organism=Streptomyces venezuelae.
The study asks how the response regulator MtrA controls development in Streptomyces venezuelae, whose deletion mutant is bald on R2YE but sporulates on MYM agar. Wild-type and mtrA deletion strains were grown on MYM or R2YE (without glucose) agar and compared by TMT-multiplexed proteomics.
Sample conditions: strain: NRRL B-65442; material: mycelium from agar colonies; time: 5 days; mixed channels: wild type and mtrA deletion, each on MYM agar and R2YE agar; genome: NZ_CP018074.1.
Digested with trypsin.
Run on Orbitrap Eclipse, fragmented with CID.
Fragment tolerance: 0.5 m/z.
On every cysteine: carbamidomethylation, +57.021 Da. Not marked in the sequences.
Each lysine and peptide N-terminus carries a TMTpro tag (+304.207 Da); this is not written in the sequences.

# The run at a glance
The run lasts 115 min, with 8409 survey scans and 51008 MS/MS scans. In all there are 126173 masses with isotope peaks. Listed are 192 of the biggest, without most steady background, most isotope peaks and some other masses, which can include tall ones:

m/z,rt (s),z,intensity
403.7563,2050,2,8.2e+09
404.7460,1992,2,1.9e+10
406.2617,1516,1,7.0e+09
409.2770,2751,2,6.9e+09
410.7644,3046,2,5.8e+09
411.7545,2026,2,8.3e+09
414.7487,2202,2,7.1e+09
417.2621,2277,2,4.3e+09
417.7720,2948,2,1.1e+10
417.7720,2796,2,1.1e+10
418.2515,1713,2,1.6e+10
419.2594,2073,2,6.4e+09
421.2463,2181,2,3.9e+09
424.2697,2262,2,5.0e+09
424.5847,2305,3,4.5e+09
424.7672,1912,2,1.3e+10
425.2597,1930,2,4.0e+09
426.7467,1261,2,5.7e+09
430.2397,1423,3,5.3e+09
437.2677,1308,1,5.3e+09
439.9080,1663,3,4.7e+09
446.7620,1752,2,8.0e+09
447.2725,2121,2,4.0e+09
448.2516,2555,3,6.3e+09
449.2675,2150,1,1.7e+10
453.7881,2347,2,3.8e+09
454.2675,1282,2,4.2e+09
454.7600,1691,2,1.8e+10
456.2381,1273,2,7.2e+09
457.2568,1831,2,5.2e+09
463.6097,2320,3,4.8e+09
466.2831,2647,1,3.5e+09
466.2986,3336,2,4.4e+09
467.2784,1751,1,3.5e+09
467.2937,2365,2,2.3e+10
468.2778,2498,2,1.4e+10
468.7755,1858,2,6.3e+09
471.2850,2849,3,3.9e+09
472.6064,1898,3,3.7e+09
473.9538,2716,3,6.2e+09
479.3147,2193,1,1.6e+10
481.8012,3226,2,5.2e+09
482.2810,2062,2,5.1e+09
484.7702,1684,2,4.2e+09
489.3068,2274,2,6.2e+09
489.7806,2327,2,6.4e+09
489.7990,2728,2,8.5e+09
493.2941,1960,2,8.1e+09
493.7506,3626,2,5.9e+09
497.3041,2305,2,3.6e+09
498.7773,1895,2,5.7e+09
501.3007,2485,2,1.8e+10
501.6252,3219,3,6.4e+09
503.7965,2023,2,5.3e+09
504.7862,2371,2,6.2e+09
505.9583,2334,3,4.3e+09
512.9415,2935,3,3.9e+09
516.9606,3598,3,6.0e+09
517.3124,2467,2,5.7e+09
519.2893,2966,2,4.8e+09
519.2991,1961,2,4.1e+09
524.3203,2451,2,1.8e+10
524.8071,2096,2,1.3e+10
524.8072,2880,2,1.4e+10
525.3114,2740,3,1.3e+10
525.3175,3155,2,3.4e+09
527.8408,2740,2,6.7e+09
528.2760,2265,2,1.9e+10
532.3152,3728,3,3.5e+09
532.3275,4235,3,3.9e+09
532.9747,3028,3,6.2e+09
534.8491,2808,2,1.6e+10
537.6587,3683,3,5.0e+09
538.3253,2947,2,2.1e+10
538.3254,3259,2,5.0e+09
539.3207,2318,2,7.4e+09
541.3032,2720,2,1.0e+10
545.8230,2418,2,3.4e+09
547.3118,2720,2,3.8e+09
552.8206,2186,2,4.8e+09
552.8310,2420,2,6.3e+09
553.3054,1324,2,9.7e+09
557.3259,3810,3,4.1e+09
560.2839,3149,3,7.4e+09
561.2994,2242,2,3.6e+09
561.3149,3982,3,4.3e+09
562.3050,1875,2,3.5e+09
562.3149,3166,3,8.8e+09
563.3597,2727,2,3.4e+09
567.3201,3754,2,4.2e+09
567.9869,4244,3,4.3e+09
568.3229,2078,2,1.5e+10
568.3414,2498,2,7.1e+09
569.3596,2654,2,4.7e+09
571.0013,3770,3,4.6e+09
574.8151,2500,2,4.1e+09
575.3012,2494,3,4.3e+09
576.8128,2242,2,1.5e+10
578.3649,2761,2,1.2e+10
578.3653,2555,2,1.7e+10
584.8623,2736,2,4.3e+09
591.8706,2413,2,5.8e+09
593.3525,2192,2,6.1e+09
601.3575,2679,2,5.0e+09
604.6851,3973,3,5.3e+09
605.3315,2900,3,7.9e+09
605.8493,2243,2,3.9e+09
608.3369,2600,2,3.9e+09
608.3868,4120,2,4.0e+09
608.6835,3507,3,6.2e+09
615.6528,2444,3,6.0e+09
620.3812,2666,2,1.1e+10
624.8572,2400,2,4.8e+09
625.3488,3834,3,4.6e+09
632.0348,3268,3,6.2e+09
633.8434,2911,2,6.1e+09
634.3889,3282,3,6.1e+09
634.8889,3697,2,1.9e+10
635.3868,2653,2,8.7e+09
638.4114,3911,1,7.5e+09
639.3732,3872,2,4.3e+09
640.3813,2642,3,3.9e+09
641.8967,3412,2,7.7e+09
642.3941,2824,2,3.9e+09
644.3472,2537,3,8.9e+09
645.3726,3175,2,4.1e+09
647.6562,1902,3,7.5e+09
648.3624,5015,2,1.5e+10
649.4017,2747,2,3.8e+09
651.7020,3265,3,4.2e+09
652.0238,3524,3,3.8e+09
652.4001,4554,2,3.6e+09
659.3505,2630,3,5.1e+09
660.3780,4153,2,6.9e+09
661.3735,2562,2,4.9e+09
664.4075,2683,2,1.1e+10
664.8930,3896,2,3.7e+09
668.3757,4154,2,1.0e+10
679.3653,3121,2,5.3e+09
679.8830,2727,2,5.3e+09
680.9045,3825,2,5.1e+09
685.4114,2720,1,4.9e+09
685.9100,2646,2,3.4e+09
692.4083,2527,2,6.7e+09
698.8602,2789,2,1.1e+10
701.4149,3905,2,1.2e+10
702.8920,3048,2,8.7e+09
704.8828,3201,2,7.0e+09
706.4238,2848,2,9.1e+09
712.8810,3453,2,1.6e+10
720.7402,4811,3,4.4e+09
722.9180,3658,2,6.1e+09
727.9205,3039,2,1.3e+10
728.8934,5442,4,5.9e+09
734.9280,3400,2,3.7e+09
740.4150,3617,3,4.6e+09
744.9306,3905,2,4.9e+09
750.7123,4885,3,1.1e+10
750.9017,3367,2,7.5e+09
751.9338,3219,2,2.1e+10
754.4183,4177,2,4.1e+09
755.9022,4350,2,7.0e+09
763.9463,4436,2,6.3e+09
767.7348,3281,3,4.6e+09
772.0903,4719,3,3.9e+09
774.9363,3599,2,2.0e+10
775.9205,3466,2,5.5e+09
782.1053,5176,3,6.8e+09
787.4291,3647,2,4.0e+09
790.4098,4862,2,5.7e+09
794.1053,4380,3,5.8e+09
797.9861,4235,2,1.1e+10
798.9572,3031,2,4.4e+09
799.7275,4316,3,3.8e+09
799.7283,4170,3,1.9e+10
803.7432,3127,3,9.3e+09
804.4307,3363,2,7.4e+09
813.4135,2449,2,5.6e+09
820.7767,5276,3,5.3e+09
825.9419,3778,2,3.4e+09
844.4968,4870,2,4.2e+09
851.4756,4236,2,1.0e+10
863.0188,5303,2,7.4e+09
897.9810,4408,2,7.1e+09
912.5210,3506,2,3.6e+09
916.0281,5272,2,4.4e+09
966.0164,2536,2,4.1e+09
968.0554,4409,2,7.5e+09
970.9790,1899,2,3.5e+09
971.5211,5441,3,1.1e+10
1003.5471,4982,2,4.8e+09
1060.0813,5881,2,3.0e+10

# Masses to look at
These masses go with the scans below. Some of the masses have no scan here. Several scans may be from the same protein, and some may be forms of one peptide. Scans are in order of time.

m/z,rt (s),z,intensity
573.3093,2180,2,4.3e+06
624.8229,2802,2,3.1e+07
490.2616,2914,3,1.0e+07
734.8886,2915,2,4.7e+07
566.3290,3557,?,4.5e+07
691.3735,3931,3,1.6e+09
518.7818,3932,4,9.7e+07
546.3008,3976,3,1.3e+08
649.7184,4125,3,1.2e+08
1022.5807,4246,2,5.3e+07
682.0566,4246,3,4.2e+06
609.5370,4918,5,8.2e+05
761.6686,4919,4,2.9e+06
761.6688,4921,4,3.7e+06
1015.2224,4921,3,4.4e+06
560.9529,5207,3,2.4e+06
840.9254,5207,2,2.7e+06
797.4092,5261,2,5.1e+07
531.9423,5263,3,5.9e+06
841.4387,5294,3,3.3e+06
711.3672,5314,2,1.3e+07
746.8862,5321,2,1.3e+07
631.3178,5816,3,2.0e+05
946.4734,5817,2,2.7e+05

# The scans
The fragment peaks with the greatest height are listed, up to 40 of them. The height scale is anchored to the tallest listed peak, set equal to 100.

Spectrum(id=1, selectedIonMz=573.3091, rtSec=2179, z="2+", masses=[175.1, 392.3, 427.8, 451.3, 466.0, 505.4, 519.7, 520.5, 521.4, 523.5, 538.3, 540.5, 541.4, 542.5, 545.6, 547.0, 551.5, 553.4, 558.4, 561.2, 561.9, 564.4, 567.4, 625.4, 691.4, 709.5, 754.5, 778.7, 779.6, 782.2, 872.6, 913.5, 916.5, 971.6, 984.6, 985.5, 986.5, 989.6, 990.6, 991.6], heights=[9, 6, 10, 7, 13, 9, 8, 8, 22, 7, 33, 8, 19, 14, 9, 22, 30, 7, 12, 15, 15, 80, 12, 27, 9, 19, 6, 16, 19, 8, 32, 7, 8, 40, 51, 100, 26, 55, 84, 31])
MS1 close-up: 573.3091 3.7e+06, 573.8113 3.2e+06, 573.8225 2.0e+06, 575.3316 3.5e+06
Ranked matches:
* SESTYVR 99%
From: Aconitate hydratase (acnA, A0A5P2BJ09)
Identified fragments:
564.4 precursor-18^2
971.6 b6
538.3 y4
872.6 b5
625.4 y5
521.4 b2
709.5 b4
175.1 y1
691.4 b4-18
754.5 y6
392.3 b1

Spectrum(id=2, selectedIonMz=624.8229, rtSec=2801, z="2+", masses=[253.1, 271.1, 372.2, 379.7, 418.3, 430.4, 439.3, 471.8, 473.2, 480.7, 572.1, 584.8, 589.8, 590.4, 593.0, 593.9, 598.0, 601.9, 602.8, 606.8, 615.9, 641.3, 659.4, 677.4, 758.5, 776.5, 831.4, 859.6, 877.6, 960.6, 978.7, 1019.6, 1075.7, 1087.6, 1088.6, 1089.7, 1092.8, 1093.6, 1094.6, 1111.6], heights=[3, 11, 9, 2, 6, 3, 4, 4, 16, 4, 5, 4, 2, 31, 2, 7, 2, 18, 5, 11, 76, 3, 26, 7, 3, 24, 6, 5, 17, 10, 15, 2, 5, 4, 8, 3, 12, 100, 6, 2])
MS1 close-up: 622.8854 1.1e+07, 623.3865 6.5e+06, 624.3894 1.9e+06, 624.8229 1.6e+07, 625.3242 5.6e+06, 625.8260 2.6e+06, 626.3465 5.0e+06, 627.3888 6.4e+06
Ranked matches:
* LGDSVTTDH 99%
From: Aconitate hydratase (acnA, A0A5P2BJ09)
Identified fragments:
1093.6 b8
615.9 precursor-18^2
590.4 b3
659.4 y6
776.5 b5
877.6 b6
473.2 y4
978.7 b7
271.1 y2
960.6 b7-18
372.2 y3
677.4 b4
418.3 b1
1094.6 b8+i
831.4 y8
1075.7 b8-18
859.6 b6-18
758.5 b5-18
253.1 y2-18
641.3 y6-18

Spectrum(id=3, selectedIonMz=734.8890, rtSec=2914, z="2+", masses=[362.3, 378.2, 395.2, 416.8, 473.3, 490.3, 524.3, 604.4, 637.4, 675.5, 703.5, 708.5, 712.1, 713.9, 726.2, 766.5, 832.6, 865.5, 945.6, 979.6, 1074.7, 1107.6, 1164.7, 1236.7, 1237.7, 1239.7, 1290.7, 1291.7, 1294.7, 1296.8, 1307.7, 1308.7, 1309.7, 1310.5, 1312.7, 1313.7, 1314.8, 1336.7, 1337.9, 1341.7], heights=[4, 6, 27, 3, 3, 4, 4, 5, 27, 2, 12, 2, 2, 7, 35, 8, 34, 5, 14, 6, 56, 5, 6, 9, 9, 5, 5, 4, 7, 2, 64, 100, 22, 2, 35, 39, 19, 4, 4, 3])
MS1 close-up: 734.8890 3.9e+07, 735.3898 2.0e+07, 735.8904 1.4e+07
Ranked matches:
* GQNVELEYGR 99%
From: Aconitate hydratase (acnA, A0A5P2BJ09)
Identified fragments:
1074.7 b7
726.2 precursor-18^2
832.6 b5
395.2 y3
637.4 y5
945.6 b6
703.5 b4
1237.7 b8
766.5 y6
1294.7 b9
979.6 y8
378.2 y3-17
604.4 b3
1107.6 y9
865.5 y7
524.3 y4
362.3 b1
473.3 b2-17
675.5 a4

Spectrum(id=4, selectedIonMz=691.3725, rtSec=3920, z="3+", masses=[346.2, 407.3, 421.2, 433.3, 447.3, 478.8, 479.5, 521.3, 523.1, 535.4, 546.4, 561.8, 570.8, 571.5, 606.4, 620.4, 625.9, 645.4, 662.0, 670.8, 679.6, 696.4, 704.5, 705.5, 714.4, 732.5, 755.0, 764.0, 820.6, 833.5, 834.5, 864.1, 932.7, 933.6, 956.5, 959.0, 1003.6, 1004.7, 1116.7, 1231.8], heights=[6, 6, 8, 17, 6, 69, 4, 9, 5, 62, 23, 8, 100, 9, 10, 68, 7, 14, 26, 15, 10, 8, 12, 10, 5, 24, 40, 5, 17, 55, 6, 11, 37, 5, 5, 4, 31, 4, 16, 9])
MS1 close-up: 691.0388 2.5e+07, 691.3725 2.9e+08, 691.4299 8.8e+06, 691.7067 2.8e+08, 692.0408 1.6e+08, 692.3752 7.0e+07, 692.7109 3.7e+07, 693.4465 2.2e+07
Ranked matches:
* AVNDHDLAVTSVLSGNR 99%
From: Aconitate hydratase (acnA, A0A5P2BJ09)
Identified fragments:
570.8 b8^2
478.8 b6^2
620.4 b9^2
535.4 b7^2
833.5 y8
755.0 b12-18^2
932.7 y9
1003.6 y10
662.0 b10-18^2
732.5 y7
546.4 y5
820.6 b13^2
433.3 y4
1116.7 y11
670.8 b10^2
645.4 y6
704.5 b4
864.1 b14^2
1231.8 y12
561.8 b8-18^2
447.3 a2
346.2 y3
834.5 y8+i
956.5 b6
933.6 y9+i
764.0 b12^2
1004.7 y10+i

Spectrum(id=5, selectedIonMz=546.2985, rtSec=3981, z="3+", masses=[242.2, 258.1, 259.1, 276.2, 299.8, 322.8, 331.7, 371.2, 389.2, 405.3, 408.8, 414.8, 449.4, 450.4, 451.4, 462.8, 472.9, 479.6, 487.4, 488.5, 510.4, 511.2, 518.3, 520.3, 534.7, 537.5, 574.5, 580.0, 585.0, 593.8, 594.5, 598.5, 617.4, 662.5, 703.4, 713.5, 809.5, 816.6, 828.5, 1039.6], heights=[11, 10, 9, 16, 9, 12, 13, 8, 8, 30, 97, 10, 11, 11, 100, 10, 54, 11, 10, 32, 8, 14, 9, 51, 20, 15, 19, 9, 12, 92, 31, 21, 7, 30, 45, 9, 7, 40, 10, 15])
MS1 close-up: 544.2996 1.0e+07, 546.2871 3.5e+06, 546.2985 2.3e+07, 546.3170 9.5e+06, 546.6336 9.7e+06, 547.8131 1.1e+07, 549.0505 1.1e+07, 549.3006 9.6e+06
Ranked matches:
* GQTAFDDFK 99%
From: a variant or close relative of Aconitate hydratase (acnA, A0A5P2BJ09)
Identified fragments:
451.4 y1
593.8 b8^2
520.3 b7^2
488.5 y5^2
405.3 b5^2
662.5 b4
598.5 y2
574.5 y7^2 or b3-17
1039.6 b7
511.2 b7-18^2
331.7 b4^2
322.8 b4-18^2
585.0 b8-18^2
828.5 y4
414.8 y4^2
462.8 b6^2
713.5 y3
299.8 y2^2
809.5 b5

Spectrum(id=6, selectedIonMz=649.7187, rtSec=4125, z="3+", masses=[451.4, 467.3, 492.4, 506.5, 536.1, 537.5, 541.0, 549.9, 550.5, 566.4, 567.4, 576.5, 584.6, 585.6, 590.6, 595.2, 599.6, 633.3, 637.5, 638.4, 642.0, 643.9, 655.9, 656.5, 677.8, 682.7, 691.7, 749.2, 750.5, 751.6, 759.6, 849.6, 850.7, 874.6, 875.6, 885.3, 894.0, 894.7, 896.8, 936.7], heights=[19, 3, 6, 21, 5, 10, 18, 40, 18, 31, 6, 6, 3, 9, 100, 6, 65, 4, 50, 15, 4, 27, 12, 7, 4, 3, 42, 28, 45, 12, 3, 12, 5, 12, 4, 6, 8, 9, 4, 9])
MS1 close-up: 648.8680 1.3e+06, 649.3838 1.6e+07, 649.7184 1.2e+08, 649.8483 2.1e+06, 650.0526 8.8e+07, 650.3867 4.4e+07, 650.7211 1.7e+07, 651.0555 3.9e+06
Ranked matches:
* ELVIDHSVIADK 99%
From: Aconitate hydratase (acnA, A0A5P2BJ09)
Identified fragments:
590.6 b8-18^2
599.6 b8^2
637.5 y3
750.5 y4
691.7 b10^2
549.9 b7^2
566.4 y2
749.2 b11^2
643.9 precursor-18^3
506.5 b6^2
451.4 y1
541.0 b7-18^2
638.4 y3+i
849.6 y5
874.6 b5
751.6 y4+i
655.9 b9^2
537.5 y7^2
936.7 y6
567.4 y2+i
850.7 y5+i
875.6 b5+i
759.6 b4

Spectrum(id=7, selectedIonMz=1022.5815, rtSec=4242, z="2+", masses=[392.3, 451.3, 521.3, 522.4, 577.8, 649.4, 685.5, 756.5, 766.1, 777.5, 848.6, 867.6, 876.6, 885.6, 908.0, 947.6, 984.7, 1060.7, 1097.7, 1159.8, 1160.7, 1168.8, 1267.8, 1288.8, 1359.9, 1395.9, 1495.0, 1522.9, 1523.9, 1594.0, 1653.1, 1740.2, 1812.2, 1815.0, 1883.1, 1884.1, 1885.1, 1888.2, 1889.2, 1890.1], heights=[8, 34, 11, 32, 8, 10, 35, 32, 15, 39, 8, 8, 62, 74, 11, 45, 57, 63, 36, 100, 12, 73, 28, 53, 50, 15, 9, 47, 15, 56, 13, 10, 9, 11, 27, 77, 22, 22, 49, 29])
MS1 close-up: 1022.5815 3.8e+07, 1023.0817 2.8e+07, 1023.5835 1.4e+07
Ranked matches:
* SEQQVALVEAYAK 99%
From: Aconitate hydratase (acnA, A0A5P2BJ09)
Identified fragments:
1159.8 b8
885.6 y5
1168.8 y8
1060.7 b7
876.6 b5
984.7 y6
1594.0 b12
1288.8 b9
1359.9 b10
1522.9 b11
947.6 b6
777.5 b4
1097.7 y7
685.5 y3
451.3 y1
522.4 y2
756.5 y4
1267.8 y9
1395.9 y10
1523.9 y11
1653.1 y12
1160.7 b8+i
521.3 b2
649.4 b3
1495.0 a11
848.6 a5
392.3 b1
867.6 y5-18

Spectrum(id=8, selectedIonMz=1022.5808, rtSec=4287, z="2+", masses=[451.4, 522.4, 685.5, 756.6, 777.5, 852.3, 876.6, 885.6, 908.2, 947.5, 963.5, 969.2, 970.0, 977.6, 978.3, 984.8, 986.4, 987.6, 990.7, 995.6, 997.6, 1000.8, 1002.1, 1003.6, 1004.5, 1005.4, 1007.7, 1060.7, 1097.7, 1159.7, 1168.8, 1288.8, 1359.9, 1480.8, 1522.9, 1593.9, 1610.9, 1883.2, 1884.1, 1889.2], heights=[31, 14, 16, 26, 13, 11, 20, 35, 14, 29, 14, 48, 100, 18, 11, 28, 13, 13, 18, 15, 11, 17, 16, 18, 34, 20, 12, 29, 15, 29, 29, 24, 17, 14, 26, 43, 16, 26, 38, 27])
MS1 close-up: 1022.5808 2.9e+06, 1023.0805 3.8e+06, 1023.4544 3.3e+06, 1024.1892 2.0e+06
Same precursor as scan 7. The peaks in common include scan 7's y1, y2, y3, y4, y5, y6, y7 and y8.
Ranked matches:
* SEQQVALVEAYAK 99%
From: Aconitate hydratase (acnA, A0A5P2BJ09)
Identified fragments:
1593.9 b12
885.6 y5
451.4 y1
1060.7 b7
1159.7 b8
947.5 b6
1168.8 y8
984.8 y6
1522.9 b11
756.6 y4
1288.8 b9
876.6 b5
1359.9 b10
685.5 y3
1097.7 y7
522.4 y2
777.5 b4

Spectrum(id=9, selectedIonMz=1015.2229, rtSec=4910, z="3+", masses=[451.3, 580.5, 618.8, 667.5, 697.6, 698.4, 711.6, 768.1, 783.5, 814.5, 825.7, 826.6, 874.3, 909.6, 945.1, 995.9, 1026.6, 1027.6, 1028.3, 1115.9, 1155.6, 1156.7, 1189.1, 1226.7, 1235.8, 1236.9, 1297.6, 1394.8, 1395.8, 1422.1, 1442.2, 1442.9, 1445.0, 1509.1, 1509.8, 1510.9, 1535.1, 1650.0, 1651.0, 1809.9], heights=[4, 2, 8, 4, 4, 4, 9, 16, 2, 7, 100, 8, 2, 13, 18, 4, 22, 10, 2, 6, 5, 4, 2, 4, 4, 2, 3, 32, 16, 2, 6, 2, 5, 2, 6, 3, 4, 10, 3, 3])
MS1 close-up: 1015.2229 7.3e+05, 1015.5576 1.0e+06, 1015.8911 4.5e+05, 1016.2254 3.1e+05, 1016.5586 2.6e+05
Ranked matches:
* AKEQGLWLDPAAEPDFSEK 99%
From: Aconitate hydratase (acnA, A0A5P2BJ09)
Identified fragments:
825.7 b9^2
1394.8 y10
1026.6 y6
945.1 b12^2
768.1 b8^2
1395.8 y10+i
909.6 b11^2 or a3
1650.0 b9
1027.6 y6+i
711.6 b7^2
814.5 y4
1115.9 b15^2
1509.8 y11
1155.6 y7
1156.7 y7+i
1226.7 y8
667.5 y3
451.3 y1
1535.1 b8
1235.8 b6
1297.6 y9
1510.9 y11+i
1651.0 b9+i
1236.9 b6+i
1189.1 b16^2
580.5 y2
874.3 b10^2

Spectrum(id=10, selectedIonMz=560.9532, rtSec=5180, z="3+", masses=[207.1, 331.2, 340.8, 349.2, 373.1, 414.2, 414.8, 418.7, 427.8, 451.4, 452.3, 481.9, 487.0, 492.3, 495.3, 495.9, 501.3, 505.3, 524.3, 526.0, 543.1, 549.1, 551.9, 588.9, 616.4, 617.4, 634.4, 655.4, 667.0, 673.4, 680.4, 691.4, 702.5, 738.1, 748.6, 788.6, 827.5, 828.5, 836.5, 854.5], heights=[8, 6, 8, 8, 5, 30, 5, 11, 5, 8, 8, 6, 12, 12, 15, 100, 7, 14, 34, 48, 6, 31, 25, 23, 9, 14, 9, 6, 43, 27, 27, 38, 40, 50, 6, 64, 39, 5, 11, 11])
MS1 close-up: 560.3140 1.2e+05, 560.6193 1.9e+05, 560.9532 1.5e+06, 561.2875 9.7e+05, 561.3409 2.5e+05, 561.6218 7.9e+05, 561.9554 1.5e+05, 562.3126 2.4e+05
Ranked matches:
* FVEFYGEGVAATS 99%
From: Aconitate hydratase (acnA, A0A5P2BJ09)
Identified fragments:
788.6 b12^2
738.1 b11^2
667.0 b9^2
702.5 b10^2
827.5 b4
691.4 y8
524.3 b6^2
673.4 y8-18
680.4 b3
588.9 b7^2
617.4 b8^2
505.3 y6
836.5 y9-18
854.5 y9
634.4 y7
340.8 b3^2
349.2 y4
207.1 y2
331.2 y4-18
828.5 b4+i

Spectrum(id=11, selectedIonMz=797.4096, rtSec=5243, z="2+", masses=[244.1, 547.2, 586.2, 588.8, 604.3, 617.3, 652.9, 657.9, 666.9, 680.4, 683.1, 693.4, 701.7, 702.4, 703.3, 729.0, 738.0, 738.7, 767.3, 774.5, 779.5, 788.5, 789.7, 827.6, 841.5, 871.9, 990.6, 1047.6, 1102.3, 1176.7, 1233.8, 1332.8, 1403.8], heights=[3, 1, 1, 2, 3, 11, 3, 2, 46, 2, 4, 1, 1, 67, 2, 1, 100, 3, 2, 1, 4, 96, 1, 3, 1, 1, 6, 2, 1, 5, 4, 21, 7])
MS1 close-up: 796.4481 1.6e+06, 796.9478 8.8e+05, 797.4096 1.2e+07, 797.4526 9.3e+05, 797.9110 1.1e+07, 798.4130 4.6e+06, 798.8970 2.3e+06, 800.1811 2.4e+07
Against scan 10, the neutral mass is about 87.03 Da lighter. Recurring here: that scan's b3, b4 and b8^2. Moved by the same mass: that scan's y8 to 604.3 (y7 here).
Ranked matches:
* FVEFYGEGVAAT 99%
From: Aconitate hydratase (acnA, A0A5P2BJ09)
Identified fragments:
788.5 precursor-18^2
1332.8 b9
617.3 b8^2
1403.8 b10
990.6 b5
1176.7 b7
1233.8 b8
827.6 b4
604.3 y7
244.1 y3-18
680.4 b3
1047.6 b6

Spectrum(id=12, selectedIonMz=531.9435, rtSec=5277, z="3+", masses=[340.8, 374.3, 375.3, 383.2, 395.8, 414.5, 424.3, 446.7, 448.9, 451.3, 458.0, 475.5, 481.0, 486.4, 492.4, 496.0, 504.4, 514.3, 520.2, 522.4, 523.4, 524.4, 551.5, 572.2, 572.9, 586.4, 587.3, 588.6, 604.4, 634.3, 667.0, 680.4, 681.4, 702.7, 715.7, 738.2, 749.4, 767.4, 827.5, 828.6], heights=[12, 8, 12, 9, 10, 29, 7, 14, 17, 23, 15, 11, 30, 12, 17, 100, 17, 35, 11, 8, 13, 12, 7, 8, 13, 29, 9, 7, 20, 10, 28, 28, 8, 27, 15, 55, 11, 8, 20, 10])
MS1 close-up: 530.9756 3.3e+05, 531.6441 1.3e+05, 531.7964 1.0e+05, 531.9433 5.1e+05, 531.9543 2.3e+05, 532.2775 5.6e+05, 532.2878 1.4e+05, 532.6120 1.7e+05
The same neutral mass as scan 11, in a different charge state. Shared peaks include scan 11's b3, b4 and y7.
Ranked matches:
* FVEFYGEGVAAT 80%
From: Aconitate hydratase (acnA, A0A5P2BJ09), if the peptide is right
Identified fragments:
496.0 b5^2
738.2 b11^2
667.0 b9^2
680.4 b3
702.7 b10^2
827.5 b4
604.4 y7
523.4 a2
828.6 b4+i
767.4 y8
681.4 b3+i
424.3 a1
551.5 b2

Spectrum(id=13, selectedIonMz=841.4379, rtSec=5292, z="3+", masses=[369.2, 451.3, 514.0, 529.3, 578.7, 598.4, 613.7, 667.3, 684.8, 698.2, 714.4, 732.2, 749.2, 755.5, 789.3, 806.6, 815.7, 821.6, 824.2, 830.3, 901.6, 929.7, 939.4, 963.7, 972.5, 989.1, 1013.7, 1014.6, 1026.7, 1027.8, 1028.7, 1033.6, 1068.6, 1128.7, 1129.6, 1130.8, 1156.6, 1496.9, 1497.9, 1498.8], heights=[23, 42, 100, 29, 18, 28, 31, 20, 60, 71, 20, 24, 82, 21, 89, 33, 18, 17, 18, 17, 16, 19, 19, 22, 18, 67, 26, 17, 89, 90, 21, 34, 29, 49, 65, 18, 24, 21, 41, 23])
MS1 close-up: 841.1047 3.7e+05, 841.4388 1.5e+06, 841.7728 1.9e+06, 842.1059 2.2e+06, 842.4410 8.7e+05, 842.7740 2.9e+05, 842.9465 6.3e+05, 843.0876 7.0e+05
Relative to scan 9, the neutral mass is about 521.36 Da lighter. Shared peaks include scan 9's y1 and y6. Moved by the same mass, divided by the ion's charge: that scan's b6 to 714.4 (b4 here), b8 to 1013.7 (b6 here), b9 to 1128.7 (b7 here), b10^2 to 613.7 (b8^2 here), b12^2 to 684.8 (b10^2 here).
Ranked matches:
* E[-18.0106]QGLWLDPAAEPDFSEK 75%
* EQGLWLD[-18.0106]PAAEPDFSEK 10%
From: Aconitate hydratase (acnA, A0A5P2BJ09)
Identified fragments for the leading candidate:
514.0 y6^2
1027.8 b16-18^2
1026.7 y6
749.2 b11^2
698.2 y10^2
684.8 b10^2
1128.7 b7
451.3 y1
613.7 b8^2
1013.7 b6
1496.9 b11
755.5 y11^2
714.4 b4
929.7 y5
578.7 y7^2
972.5 b15^2
1014.6 b6+i

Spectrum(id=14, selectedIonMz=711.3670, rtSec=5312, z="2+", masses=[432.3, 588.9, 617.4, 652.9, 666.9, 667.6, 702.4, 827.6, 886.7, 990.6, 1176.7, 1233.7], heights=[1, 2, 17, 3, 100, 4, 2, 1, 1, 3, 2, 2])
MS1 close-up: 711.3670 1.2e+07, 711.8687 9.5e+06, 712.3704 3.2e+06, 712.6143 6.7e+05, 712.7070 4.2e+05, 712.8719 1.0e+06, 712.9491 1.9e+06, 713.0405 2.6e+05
Against scan 11, the neutral mass is about 172.09 Da lighter. Shared peaks include scan 11's b4, b5, b7, b8 and b8^2. Shifted by that mass: that scan's y7 to 432.3 (y5 here).
Ranked matches:
* FVEFYGEGVA 90%
From: Aconitate hydratase (acnA, A0A5P2BJ09)
Identified fragments:
617.4 b8^2
990.6 b5
1233.7 b8
1176.7 b7
827.6 b4
432.3 y5

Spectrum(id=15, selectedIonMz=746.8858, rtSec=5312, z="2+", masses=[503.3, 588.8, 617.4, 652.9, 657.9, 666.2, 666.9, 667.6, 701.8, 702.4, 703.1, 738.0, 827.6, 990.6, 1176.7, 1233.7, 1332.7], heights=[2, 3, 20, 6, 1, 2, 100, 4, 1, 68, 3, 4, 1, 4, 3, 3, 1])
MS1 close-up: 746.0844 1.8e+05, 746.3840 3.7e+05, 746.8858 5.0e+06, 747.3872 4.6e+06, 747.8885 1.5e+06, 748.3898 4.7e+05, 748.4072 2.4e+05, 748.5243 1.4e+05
Compared with scan 14, this peptide measures about 71.04 Da heavier. Shared peaks include that scan's b4, b5, b7, b8 and b8^2. Moved by the same mass: that scan's y5 to 503.3 (y6 here).
Ranked matches:
* FVEFYGEGVAA 90%
From: Aconitate hydratase (acnA, A0A5P2BJ09)
Identified fragments:
617.4 b8^2
990.6 b5
738.0 precursor-18^2
1176.7 b7
1233.7 b8
503.3 y6
827.6 b4
1332.7 b9

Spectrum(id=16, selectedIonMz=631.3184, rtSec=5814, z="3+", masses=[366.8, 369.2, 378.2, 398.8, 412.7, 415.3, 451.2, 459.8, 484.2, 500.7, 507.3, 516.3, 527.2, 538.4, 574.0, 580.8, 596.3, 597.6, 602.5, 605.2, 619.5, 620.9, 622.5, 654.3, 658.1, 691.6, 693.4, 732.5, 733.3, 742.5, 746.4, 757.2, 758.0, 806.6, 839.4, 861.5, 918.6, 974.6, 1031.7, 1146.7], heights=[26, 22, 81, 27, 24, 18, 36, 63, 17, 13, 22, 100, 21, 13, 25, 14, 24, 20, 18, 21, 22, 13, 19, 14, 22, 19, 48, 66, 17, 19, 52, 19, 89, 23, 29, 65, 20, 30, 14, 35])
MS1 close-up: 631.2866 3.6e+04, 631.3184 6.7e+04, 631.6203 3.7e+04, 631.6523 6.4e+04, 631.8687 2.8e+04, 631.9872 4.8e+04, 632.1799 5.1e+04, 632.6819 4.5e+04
Ranked matches:
* EQGLWLDPAAEPDF 99%
From: Aconitate hydratase (acnA, A0A5P2BJ09)
Identified fragments:
758.0 b11^2
378.2 y3
732.5 b4
861.5 y8
746.4 y7
693.4 b10^2
1146.7 b7
974.6 y9
574.0 b7^2
806.6 b12^2
658.1 b9^2
619.5 b3
507.3 y4
918.6 b5
622.5 b8^2
602.5 b3-17
733.3 b4+i
1031.7 b6

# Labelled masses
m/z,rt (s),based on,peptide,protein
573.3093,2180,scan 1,SESTYVR,acnA
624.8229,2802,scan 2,LGDSVTTDH,acnA
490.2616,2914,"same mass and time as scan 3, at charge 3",GQNVELEYGR,acnA
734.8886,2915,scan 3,GQNVELEYGR,acnA
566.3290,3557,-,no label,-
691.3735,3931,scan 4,AVNDHDLAVTSVLSGNR,acnA
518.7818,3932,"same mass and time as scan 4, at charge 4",AVNDHDLAVTSVLSGNR,acnA
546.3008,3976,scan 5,GQTAFDDFK,a variant or close relative of acnA
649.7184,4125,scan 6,ELVIDHSVIADK,acnA
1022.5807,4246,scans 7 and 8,SEQQVALVEAYAK,acnA
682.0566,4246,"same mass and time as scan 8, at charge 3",SEQQVALVEAYAK,acnA
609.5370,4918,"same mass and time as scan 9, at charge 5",AKEQGLWLDPAAEPDFSEK,acnA
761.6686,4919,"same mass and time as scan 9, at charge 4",AKEQGLWLDPAAEPDFSEK,acnA
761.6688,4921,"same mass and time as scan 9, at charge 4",AKEQGLWLDPAAEPDFSEK,acnA
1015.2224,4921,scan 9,AKEQGLWLDPAAEPDFSEK,acnA
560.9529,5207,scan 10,FVEFYGEGVAATS,acnA
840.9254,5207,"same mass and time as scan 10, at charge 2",FVEFYGEGVAATS,acnA
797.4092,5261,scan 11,FVEFYGEGVAAT,acnA
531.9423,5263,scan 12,FVEFYGEGVAAT (uncertain),"acnA, if the peptide is right"
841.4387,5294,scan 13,E[-18.0106]QGLWLDPAAEPDFSEK (site uncertain),acnA
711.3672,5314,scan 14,FVEFYGEGVA,acnA
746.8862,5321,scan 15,FVEFYGEGVAA,acnA
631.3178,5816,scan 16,EQGLWLDPAAEPDF,acnA
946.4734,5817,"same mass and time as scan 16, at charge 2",EQGLWLDPAAEPDF,acnA

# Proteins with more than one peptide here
- Scans 1, 2, 3, 4, 5, 6, 7, 8, 9, 10, 11, 13, 14, 15 and 16: 14 peptides of Aconitate hydratase (acnA, A0A5P2BJ09) or of its close relatives. Scan 12 may belong here too.